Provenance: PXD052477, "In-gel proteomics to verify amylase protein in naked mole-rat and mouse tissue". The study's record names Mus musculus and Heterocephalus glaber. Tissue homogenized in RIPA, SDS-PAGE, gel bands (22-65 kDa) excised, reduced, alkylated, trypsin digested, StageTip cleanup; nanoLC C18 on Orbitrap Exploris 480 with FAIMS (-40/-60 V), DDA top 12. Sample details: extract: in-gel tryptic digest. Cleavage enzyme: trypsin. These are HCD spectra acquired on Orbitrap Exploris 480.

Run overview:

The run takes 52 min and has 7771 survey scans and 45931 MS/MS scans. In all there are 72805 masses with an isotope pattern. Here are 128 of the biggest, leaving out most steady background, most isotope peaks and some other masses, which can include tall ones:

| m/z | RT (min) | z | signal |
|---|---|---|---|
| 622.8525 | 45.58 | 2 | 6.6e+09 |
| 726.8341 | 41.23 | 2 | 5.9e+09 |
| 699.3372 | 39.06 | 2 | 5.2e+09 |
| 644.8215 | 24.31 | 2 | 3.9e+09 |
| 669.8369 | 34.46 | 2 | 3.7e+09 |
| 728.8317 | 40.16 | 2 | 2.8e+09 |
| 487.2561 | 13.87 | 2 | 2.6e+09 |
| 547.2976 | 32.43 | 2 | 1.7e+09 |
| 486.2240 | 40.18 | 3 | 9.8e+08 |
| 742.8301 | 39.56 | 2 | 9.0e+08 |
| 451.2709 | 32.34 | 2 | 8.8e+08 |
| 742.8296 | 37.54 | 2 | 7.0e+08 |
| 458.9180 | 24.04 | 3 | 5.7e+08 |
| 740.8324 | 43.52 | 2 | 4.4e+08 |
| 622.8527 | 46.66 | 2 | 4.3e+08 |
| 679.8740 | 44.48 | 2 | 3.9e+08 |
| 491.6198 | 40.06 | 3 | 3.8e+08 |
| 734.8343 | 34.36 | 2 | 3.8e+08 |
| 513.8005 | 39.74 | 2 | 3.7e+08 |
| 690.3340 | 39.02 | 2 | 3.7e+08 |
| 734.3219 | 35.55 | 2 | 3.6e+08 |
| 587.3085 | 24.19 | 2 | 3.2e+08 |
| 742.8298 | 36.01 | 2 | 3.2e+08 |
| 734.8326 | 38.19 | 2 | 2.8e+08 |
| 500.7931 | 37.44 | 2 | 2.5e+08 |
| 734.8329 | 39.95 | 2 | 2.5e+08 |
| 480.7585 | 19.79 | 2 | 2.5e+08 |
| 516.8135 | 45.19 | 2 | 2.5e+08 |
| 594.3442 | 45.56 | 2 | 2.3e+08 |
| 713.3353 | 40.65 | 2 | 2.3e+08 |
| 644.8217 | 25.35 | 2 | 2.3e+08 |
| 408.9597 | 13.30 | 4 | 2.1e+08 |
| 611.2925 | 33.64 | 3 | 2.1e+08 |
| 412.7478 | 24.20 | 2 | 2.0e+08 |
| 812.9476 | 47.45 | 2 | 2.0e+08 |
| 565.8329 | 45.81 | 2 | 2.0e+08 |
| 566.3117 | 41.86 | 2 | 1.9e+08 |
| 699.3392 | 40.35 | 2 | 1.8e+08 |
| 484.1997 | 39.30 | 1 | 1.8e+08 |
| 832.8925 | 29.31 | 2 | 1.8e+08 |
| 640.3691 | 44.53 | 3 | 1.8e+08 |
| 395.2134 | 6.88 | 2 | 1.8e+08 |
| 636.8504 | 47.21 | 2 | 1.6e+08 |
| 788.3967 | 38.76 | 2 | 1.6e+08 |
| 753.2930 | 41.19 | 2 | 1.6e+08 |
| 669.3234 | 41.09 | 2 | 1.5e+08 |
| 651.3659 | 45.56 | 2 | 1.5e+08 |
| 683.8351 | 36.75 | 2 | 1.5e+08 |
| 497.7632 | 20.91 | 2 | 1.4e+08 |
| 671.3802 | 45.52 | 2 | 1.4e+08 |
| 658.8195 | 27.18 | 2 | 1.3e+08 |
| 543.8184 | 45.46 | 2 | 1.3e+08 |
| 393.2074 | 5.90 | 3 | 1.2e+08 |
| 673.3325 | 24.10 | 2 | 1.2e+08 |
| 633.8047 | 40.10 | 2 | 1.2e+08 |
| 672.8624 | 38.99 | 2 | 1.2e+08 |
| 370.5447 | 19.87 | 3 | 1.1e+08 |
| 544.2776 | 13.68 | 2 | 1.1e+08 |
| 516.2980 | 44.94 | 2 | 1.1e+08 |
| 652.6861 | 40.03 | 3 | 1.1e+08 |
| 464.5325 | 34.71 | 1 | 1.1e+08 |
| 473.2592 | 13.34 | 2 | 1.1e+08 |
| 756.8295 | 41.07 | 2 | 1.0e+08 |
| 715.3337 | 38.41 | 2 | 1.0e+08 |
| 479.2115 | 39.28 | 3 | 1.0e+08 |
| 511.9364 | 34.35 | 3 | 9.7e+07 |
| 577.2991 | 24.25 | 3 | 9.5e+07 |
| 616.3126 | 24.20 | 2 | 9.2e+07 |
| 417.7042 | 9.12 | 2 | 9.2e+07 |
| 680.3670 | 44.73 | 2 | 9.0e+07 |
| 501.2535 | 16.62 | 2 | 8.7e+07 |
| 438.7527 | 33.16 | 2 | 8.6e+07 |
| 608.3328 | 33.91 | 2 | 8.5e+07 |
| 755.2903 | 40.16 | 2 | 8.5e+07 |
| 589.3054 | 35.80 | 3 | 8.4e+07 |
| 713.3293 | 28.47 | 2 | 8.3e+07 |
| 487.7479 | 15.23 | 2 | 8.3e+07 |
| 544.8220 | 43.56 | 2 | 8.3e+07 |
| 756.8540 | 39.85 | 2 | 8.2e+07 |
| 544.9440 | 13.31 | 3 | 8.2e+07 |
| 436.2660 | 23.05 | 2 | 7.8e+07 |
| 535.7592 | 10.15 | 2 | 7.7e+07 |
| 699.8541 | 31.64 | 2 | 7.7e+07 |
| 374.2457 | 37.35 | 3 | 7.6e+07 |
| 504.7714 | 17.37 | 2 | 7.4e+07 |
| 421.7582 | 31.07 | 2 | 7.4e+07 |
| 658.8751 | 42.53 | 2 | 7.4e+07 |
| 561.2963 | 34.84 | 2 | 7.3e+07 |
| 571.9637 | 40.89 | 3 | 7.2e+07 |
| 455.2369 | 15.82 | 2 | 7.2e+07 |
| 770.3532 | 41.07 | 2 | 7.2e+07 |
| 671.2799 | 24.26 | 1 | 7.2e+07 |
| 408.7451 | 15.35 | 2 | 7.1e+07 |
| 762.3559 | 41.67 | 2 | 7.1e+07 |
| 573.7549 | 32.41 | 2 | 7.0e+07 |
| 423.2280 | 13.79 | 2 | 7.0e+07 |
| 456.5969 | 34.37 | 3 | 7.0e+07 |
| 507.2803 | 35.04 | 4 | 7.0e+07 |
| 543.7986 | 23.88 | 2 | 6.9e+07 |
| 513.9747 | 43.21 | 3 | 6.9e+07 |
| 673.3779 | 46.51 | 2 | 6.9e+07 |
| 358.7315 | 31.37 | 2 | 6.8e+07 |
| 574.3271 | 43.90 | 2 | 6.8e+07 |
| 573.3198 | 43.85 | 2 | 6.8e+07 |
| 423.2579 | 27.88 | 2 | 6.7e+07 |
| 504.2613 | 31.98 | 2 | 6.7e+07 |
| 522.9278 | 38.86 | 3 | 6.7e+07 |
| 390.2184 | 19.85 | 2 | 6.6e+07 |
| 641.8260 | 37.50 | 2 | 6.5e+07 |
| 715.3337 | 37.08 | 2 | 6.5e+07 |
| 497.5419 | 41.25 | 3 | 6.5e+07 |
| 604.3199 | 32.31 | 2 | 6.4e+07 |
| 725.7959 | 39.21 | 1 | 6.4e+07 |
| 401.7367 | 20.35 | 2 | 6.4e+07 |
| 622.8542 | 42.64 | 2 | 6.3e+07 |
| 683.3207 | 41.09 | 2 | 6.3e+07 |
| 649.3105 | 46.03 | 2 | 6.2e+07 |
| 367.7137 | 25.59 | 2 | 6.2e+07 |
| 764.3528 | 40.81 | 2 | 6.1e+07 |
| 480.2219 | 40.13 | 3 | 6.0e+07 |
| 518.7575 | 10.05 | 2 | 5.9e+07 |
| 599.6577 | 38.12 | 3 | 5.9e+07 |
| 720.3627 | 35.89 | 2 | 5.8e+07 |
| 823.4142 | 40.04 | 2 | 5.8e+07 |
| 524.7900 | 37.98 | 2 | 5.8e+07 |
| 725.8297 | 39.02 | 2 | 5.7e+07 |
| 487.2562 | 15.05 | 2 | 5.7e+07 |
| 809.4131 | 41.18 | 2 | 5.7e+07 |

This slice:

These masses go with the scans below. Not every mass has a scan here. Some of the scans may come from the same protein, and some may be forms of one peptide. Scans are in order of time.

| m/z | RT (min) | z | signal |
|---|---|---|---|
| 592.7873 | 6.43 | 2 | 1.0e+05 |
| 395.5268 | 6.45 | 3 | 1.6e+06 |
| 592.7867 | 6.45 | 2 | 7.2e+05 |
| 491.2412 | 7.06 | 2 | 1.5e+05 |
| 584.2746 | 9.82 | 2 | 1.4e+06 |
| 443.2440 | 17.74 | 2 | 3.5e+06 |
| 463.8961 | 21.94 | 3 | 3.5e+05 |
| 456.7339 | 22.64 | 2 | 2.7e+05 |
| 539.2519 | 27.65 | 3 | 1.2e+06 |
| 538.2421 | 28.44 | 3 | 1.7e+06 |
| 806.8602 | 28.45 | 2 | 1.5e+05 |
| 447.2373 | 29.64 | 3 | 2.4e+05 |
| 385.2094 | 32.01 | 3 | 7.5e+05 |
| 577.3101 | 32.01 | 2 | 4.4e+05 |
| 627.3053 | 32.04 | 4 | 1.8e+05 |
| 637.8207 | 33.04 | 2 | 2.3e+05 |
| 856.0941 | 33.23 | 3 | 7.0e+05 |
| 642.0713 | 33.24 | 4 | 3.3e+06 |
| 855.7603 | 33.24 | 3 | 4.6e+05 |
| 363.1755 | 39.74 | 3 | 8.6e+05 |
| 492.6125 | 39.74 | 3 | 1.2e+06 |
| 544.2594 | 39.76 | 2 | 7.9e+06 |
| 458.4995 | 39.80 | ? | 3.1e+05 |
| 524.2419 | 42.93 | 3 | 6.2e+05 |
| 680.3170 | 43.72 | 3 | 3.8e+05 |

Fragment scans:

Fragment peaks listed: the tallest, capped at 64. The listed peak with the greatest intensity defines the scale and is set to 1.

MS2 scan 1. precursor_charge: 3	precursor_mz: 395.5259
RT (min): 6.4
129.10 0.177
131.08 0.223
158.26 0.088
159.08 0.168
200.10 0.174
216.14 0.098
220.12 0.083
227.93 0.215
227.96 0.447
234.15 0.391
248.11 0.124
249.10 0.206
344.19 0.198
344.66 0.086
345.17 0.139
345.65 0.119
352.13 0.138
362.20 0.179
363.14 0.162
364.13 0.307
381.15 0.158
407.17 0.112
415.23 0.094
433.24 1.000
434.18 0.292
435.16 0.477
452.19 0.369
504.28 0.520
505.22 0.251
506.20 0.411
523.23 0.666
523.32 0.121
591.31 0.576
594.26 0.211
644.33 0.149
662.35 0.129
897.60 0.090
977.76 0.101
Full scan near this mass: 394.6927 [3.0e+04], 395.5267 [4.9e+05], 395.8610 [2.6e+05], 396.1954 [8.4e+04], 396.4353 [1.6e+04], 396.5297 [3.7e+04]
Peaks accounted for:
y2 +SK: 234.15
y3 +Q: 362.20
y4 +A: 433.24
y5 +A: 504.28
y6 +S: 591.31
y7 +A: 662.35
b3 +QHD: 381.15
b4 +A: 452.19
b5 +A: 523.23
b6 +A: 594.26
y1-H2O: 129.10
y2-H2O: 216.14
y3-H2O: 344.19
y4-H2O: 415.23
y7-H2O: 644.33
b2-H2O: 248.11
b2-NH3: 249.10
b3-H2O: 363.14
b3-NH3: 364.13
b4-H2O: 434.18
b4-NH3: 435.16
b5-H2O: 505.22
b5-NH3: 506.20
int AS-CO: 131.08
int AS: 159.08
int AQ: 200.10
Peptide: QHDAAASAAQSK (confidence 0.99)
Protein: a variant or close relative of Actin-binding LIM protein 1 (GW7_14653, G5BKA9, Heterocephalus glaber)

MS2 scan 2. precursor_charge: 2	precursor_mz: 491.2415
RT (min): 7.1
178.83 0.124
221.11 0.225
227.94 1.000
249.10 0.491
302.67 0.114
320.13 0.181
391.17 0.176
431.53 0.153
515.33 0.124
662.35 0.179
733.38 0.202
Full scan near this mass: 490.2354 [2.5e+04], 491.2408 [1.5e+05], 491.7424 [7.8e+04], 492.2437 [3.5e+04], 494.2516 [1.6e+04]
Peaks accounted for:
y7: 662.35
y8 +A: 733.38
b2 +[Gln->pyro-Glu]-QH: 249.10
b3 +A: 320.13
b4 +A: 391.17
a2: 221.11
Peptide: [Gln->pyro-Glu]-QHAASAAQSK (confidence 0.90)
Protein: Actin-binding LIM protein 1 (GW7_14653, G5BKA9, Heterocephalus glaber)

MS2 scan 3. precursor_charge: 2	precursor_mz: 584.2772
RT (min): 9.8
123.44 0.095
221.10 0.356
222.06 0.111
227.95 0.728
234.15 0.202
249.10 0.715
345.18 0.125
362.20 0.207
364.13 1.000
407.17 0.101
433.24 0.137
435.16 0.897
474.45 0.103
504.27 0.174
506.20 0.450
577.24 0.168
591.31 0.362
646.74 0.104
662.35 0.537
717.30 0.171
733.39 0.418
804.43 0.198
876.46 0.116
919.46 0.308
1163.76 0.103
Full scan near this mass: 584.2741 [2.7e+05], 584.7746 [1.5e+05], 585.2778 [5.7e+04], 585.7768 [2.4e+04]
Against scan 1, the neutral mass is about 17.02 Da lighter. The peaks in common include scan 1's y2, y3, y4, y5, y6 and y7. Shifted by that mass: scan 1's b4 to 435.16, b5 to 506.20, b6 to 577.24.
Peaks accounted for:
y2 +SK: 234.15
y3 +Q: 362.20
y4 +A: 433.24
y5 +A: 504.27
y6 +S: 591.31
y7 +A: 662.35
y8 +A: 733.39
y9 +A: 804.43
y10 +D: 919.46
b2 +[Gln->pyro-Glu]-QH: 249.10
b3 +D: 364.13
b4 +A: 435.16
b5 +A: 506.20
b6 +A: 577.24
y3-NH3: 345.18
b8-H2O: 717.30
a2: 221.10
Peptide: [Gln->pyro-Glu]-QHDAAASAAQSK (confidence 0.99)
Protein: a variant or close relative of Actin-binding LIM protein 1 (GW7_14653, G5BKA9, Heterocephalus glaber)

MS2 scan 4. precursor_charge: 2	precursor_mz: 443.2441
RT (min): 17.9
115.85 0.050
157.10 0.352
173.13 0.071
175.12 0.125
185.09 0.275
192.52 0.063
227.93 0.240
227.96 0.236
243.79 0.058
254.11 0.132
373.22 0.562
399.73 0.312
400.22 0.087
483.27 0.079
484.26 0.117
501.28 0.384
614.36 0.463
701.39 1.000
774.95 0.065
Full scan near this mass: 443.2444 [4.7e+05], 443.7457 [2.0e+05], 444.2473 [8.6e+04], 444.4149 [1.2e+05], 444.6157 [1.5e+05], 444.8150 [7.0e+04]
Peaks accounted for:
y1 +R: 175.12
y3 +PT: 373.22
y4 +Q: 501.28
y5 +L: 614.36
y6 +S: 701.39
y7++ +P: 399.73
b2 +SP: 185.09
y4-H2O: 483.27
y4-NH3: 484.26
b3-H2O: 254.11
a2: 157.10
Peptide: SPSLQPTR (confidence 0.99)
Protein: Actin-binding LIM protein 1 (GW7_14653, G5BKA9, Heterocephalus glaber)

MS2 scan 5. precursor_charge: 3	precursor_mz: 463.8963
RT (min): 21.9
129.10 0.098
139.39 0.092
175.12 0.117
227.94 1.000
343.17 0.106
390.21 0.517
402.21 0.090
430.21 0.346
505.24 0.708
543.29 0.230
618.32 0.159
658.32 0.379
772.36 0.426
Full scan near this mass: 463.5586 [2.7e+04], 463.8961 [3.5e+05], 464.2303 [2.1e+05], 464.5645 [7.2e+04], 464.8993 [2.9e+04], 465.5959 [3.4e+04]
Peaks accounted for:
y1 +R: 175.12
y3 +SQ: 390.21
y4 +D: 505.24
y5 +L: 618.32
b3 +RGE: 343.17
b4 +S: 430.21
b5 +L: 543.29
b6 +D: 658.32
b7 +N: 772.36
a4: 402.21
Peptide: RGESLDNLDSQR (confidence 0.99)
Protein: LIM domain only protein 7 isoform X2 (Lmo7, A0AAX6P781, Heterocephalus glaber)

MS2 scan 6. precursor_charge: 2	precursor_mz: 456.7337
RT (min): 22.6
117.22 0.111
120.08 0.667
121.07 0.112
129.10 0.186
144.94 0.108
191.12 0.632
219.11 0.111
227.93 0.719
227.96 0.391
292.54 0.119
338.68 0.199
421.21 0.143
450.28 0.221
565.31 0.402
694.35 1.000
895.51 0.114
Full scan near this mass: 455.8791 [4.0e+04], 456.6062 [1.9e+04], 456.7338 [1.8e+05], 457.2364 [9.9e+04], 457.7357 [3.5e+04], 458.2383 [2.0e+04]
Peaks accounted for:
y3 +FKR: 450.28
y4 +D: 565.31
y5 +E: 694.35
y6++ +F: 421.21
b2 +AF: 219.11
y5-H2O++: 338.68
a2: 191.12
imm F: 120.08
Peptide: AFEDFKR (confidence 0.99)
Protein: LIM domain only protein 7 isoform X2 (Lmo7, A0AAX6P781, Heterocephalus glaber)

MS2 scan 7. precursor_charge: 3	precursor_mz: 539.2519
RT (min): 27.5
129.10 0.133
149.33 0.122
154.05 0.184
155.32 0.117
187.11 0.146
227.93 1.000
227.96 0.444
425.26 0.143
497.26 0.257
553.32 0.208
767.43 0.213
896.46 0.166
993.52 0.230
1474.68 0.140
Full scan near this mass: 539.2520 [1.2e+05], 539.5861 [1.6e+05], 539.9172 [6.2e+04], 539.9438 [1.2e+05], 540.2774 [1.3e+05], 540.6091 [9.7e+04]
Peaks accounted for:
y3 +HLR: 425.26
y4 +Q: 553.32
y7 +EDV: 896.46
y8 +P: 993.52
y8++: 497.26
Peptide: SM[Oxidation]SDVSPEDVQHLR (confidence 0.90)
Protein: LIM domain only protein 7 isoform X2 (Lmo7, A0AAX6P781, Heterocephalus glaber)

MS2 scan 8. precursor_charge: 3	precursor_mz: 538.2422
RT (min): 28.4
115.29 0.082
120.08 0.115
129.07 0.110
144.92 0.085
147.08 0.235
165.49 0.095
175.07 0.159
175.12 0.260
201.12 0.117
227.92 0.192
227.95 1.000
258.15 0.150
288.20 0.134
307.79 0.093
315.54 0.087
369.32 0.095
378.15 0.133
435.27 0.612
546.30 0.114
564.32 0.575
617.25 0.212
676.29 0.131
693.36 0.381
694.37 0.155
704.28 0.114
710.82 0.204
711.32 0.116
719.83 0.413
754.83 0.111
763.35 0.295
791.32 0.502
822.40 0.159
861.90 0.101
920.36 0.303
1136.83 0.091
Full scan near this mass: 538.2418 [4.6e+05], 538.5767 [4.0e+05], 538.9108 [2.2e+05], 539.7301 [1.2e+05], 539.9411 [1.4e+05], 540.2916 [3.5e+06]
Peaks accounted for:
y1 +R: 175.12
y2 +L: 288.20
y3 +F: 435.27
y4 +E: 564.32
y5 +E: 693.36
y6 +E: 822.40
y11++: 719.83
y12++ +S: 763.35
b2 +SS: 175.07
b6: 676.29
b7 +D: 791.32
b8 +E: 920.36
y4-H2O: 546.30
y11-H2O++: 710.82
y11-NH3++: 711.32
y12-NH3++: 754.83
a2: 147.08
imm F: 120.08
Peptide: SSSREEDEEEFLR (confidence 0.99)
Protein: Actin-binding LIM protein 1 (GW7_14653, G5BKA9, Heterocephalus glaber)

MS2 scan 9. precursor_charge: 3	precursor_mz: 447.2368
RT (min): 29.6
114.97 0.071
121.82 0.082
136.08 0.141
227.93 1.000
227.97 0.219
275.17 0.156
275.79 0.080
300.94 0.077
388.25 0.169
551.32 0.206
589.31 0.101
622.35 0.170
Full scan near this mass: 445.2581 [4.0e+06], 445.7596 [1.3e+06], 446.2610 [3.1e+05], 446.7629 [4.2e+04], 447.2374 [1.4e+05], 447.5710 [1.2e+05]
Peaks accounted for:
y3 +GAK: 275.17
y4 +L: 388.25
y5 +Y: 551.32
y6 +A: 622.35
b5: 589.31
imm Y: 136.08
Peptide: M[Oxidation]KEIAEAYLGAK (confidence 0.90)
Protein: Heat shock-related 70 kDa protein 2 (Hspa2, A0AAX6NV36, Heterocephalus glaber)

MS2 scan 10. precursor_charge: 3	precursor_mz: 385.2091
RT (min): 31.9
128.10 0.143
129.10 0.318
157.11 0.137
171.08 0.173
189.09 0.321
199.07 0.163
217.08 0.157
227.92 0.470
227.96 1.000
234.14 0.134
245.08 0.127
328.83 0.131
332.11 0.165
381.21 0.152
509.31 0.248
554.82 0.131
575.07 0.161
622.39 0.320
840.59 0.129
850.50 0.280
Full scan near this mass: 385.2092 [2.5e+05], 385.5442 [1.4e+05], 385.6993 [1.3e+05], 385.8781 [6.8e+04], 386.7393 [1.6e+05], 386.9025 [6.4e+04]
Peaks accounted for:
y2 +SK: 234.14
y3 +F: 381.21
y4 +K: 509.31
y5 +I: 622.39
y7 +DI: 850.50
y1-H2O: 129.10
int SED: 332.11
Peptide: SSEDIIKFSK (confidence 0.98)
Protein: Actin-binding LIM protein 1 (GW7_14653, G5BKA9, Heterocephalus glaber)

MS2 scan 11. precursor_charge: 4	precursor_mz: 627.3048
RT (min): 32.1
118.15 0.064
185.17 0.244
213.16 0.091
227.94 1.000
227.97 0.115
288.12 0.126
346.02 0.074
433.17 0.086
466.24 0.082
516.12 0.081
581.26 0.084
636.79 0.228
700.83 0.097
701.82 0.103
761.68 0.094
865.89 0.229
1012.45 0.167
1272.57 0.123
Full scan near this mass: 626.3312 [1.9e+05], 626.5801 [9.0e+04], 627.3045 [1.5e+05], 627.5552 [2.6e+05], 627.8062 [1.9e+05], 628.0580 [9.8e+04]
Peaks accounted for:
y3 +YQR: 466.24
y4 +D: 581.26
y7 +C[Carbamidomethyl]E[Methyl]K: 1012.45
y9 +PY: 1272.57
y9++: 636.79
y11++ +GA: 700.83
y14++ +SKD: 865.89
b2 +VL: 213.16
a2: 185.17
int TGE: 288.12
Peptide: VLTGEYISKDGAPYC[Carbamidomethyl]E[Methyl]KDYQR (confidence 0.20); VLTGEYISKDGAPYC[Carbamidomethyl]EK[Methyl]DYQR (confidence 0.15)
Protein: Actin-binding LIM protein 1 (GW7_14653, G5BKA9, Heterocephalus glaber), if the peptide is right

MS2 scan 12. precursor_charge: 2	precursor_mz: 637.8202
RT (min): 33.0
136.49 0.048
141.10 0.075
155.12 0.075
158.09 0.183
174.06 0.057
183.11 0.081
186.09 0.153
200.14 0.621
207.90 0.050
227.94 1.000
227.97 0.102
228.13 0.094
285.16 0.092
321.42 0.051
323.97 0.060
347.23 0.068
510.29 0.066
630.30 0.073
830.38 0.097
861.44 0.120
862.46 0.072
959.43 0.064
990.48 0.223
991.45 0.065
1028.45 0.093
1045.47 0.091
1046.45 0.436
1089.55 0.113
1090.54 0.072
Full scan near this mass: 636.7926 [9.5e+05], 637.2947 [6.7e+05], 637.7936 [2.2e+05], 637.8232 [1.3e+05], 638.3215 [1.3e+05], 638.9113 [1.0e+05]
Peaks accounted for:
y3 +SIK: 347.23
y4 +Y: 510.29
y7 +SYT: 861.44
y8 +E: 990.48
y9 +V: 1089.55
b2 +NA: 186.09
b3 +V: 285.16
a2: 158.09
Peptide: NAVESYTYSIK (confidence 0.99)
Protein: Heat shock-related 70 kDa protein 2 (Hspa2, A0AAX6NV36, Heterocephalus glaber)

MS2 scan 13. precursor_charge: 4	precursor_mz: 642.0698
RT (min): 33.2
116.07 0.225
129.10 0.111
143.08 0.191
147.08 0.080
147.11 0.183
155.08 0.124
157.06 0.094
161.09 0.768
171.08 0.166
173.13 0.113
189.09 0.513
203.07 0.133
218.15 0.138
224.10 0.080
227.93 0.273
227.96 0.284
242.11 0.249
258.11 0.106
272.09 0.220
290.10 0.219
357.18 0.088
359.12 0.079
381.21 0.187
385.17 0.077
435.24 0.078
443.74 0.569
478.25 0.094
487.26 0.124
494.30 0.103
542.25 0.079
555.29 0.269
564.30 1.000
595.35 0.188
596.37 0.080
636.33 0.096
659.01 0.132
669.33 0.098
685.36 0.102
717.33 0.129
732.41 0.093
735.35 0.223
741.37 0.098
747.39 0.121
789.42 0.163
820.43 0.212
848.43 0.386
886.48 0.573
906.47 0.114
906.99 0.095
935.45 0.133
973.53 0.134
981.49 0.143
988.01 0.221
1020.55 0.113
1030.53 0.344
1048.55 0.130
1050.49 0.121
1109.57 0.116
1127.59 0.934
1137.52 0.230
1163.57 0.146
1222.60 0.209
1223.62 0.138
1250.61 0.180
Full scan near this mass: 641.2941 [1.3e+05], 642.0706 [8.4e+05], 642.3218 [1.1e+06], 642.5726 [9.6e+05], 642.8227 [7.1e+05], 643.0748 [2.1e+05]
Peaks accounted for:
y1 +K: 147.11
y2 +A: 218.15
y3 +Y: 381.21
y4 +I: 494.30
y5 +T: 595.35
y6 +H: 732.41
y7 +G: 789.42
y8 +P: 886.48
y8++: 443.74
y9++ +S: 487.26
y10 +G: 1030.53
y11 +P: 1127.59
y11++: 564.30
y18++: 906.47
y19++ +Y: 988.01
y19+++: 659.01
b2 +TS: 189.09
y1-H2O: 129.10
y8-NH3++: 435.24
y9-H2O++: 478.25
y11-H2O: 1109.57
y11-H2O++: 555.29
b2-H2O: 171.08
b3-H2O: 258.11
a2: 161.09
int PG: 155.08
int SD: 203.07
int PGS-H2O: 224.10
int PGS: 242.11
int SSD-H2O: 272.09
int SSD: 290.10
int PGHTIY: 669.33
Peptide: TSSDSIYSRPGSSIPGSPGHTIYAK (confidence 0.99)
Protein: Actin-binding LIM protein 1 (GW7_14653, G5BKA9, Heterocephalus glaber)

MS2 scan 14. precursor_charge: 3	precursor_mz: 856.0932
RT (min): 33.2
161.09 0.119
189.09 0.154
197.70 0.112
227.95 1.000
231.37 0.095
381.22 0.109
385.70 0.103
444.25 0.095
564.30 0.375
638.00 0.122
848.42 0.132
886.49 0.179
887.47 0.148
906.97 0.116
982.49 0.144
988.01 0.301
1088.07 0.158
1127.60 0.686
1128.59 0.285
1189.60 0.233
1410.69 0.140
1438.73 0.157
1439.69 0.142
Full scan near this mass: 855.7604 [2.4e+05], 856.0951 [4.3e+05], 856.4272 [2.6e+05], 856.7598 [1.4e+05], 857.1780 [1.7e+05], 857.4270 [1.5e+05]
Peaks accounted for:
y3 +YAK: 381.22
y8: 886.49
y11 +PGS: 1127.60
y11++: 564.30
y19++: 988.01
y21++ +SI: 1088.07
b2 +TS: 189.09
a2: 161.09
Peptide: TSSDSIYSRPGSSIPGSPGHTIYAK picked at isotope +1 (confidence 0.90)
Protein: Actin-binding LIM protein 1 (GW7_14653, G5BKA9, Heterocephalus glaber)

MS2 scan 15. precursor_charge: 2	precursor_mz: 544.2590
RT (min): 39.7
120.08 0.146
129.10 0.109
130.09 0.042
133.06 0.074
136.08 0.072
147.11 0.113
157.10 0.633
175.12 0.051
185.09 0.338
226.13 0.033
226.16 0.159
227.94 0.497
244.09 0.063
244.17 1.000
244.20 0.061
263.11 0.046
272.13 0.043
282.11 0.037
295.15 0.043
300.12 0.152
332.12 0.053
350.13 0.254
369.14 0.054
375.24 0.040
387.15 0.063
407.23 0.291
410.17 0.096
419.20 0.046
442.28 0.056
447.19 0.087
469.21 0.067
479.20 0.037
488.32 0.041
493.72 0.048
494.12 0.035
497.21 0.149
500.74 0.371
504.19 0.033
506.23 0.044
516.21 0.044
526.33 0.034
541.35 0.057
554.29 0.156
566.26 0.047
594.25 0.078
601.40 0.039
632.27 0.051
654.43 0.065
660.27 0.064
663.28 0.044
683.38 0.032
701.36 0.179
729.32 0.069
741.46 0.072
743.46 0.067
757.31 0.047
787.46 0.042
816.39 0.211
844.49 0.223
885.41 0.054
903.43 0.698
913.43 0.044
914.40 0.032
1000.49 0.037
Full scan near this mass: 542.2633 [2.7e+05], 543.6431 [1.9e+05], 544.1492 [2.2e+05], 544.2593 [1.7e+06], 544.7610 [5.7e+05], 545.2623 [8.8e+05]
Peaks accounted for:
y1 +K: 147.11
y2 +P: 244.17
y3 +Y: 407.23
y4 +F: 554.29
y5 +F: 701.36
y6 +D: 816.39
y7 +S: 903.43
y8 +P: 1000.49
y8++: 500.74
b2 +SP: 185.09
b3 +S: 272.13
b4 +D: 387.15
y1-H2O: 129.10
y1-NH3: 130.09
y2-H2O: 226.16
y7-H2O: 885.41
b4-H2O: 369.14
b5-H2O: 516.21
b6-H2O: 663.28
a2: 157.10
int DF: 263.11
int PSD-H2O: 282.11
int FF: 295.15
int PSD: 300.12
int SDF-H2O: 332.12
int SDF: 350.13
int DFF: 410.17
int PSDF: 447.19
int SDFF: 497.21
int PSDFF: 594.25
imm F: 120.08
imm Y: 136.08
Peptide: SPSDFFYPK (confidence 0.99)
Protein: Actin-binding LIM protein 1 (GW7_14653, G5BKA9, Heterocephalus glaber)

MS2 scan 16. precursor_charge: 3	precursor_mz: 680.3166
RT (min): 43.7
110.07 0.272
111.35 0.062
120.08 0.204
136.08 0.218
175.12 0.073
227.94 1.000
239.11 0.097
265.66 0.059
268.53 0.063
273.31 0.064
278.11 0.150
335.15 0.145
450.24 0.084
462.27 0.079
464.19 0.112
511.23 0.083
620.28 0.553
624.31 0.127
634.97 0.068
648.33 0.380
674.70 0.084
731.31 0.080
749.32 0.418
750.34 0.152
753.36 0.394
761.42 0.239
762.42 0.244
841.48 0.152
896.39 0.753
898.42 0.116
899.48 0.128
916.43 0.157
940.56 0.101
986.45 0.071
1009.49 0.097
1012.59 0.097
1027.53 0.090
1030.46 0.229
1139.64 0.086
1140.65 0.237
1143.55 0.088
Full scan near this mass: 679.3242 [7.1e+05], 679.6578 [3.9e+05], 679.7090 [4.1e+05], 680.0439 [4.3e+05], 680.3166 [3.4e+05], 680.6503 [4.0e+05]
Peaks accounted for:
y1 +R: 175.12
y2 +C[Carbamidomethyl]: 335.15
y3 +E: 464.19
y5 +GV: 620.28
y6 +E: 749.32
y7 +F: 896.39
y8 +I: 1009.49
b2 +TH: 239.11
b5 +NSA: 511.23
b6 +L: 624.31
b7 +E: 753.36
b8 +Y: 916.43
b9 +N: 1030.46
b10 +I: 1143.55
y6-H2O: 731.31
int YN: 278.11
imm H: 110.07
imm F: 120.08
imm Y: 136.08
Peptide: THNSALEYNIFEGVEC[Carbamidomethyl]R (confidence 0.99)
Protein: Dihydropyrimidinase-related protein 2 (Dpysl2, A0AAX6PD18, Heterocephalus glaber)
Likely also present: ETRLVLEVAQHLGESTVR (3+), giving y4 462.27, y6 648.33, y7 761.42, b7 841.48, b10 1139.64

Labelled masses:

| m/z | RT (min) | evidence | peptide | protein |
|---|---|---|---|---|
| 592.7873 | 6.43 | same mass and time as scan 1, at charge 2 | QHDAAASAAQSK | a variant or close relative of Actin-binding LIM protein 1 (G5BKA9) |
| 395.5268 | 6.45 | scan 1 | QHDAAASAAQSK | a variant or close relative of Actin-binding LIM protein 1 (G5BKA9) |
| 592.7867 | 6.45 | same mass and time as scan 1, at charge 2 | QHDAAASAAQSK | a variant or close relative of Actin-binding LIM protein 1 (G5BKA9) |
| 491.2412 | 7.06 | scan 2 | [Gln->pyro-Glu]-QHAASAAQSK | Actin-binding LIM protein 1 (G5BKA9) |
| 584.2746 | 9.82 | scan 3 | [Gln->pyro-Glu]-QHDAAASAAQSK | a variant or close relative of Actin-binding LIM protein 1 (G5BKA9) |
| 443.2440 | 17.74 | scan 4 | SPSLQPTR | Actin-binding LIM protein 1 (G5BKA9) |
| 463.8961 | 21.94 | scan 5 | RGESLDNLDSQR | Lmo7 |
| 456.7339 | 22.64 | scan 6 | AFEDFKR | Lmo7 |
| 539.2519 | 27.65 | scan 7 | SM[Oxidation]SDVSPEDVQHLR | Lmo7 |
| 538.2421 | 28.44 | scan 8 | SSSREEDEEEFLR | Actin-binding LIM protein 1 (G5BKA9) |
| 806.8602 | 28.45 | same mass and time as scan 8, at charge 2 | SSSREEDEEEFLR | Actin-binding LIM protein 1 (G5BKA9) |
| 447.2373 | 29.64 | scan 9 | M[Oxidation]KEIAEAYLGAK | Hspa2 |
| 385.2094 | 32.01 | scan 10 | SSEDIIKFSK | Actin-binding LIM protein 1 (G5BKA9) |
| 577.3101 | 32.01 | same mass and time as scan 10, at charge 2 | SSEDIIKFSK | Actin-binding LIM protein 1 (G5BKA9) |
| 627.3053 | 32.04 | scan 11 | VLTGEYISKDGAPYC[Carbamidomethyl]E[Methyl]KDYQR (only a guess) | Actin-binding LIM protein 1 (G5BKA9), if the peptide is right |
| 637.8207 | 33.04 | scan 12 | NAVESYTYSIK | Hspa2 |
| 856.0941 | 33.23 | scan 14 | TSSDSIYSRPGSSIPGSPGHTIYAK picked at isotope +1 | Actin-binding LIM protein 1 (G5BKA9) |
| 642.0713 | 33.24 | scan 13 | TSSDSIYSRPGSSIPGSPGHTIYAK | Actin-binding LIM protein 1 (G5BKA9) |
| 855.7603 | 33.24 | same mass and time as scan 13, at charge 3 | TSSDSIYSRPGSSIPGSPGHTIYAK | Actin-binding LIM protein 1 (G5BKA9) |
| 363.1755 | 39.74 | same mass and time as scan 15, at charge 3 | SPSDFFYPK | Actin-binding LIM protein 1 (G5BKA9) |
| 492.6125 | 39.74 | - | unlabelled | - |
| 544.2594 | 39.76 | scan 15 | SPSDFFYPK | Actin-binding LIM protein 1 (G5BKA9) |
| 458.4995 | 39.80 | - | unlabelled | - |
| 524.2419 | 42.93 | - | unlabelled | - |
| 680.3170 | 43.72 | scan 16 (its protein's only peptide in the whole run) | THNSALEYNIFEGVEC[Carbamidomethyl]R | Dpysl2 (rests on one peptide) |

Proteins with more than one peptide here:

- Scans 1, 2, 3, 4, 8, 10, 13, 14 and 15: 7 peptides of Actin-binding LIM protein 1 (GW7_14653, G5BKA9, Heterocephalus glaber) or of its close relatives. Scan 11 may belong here too.
- Scans 5, 6 and 7: 3 peptides of LIM domain only protein 7 isoform X2 (Lmo7, A0AAX6P781, Heterocephalus glaber). These scans cover residues 479-485, 651-664 and 1454-1465 of its 1626 residues.
- Scans 9 and 12: 2 peptides of Heat shock-related 70 kDa protein 2 (Hspa2, A0AAX6NV36, Heterocephalus glaber). These scans cover residues 128-139 and 543-553 of its 638 residues.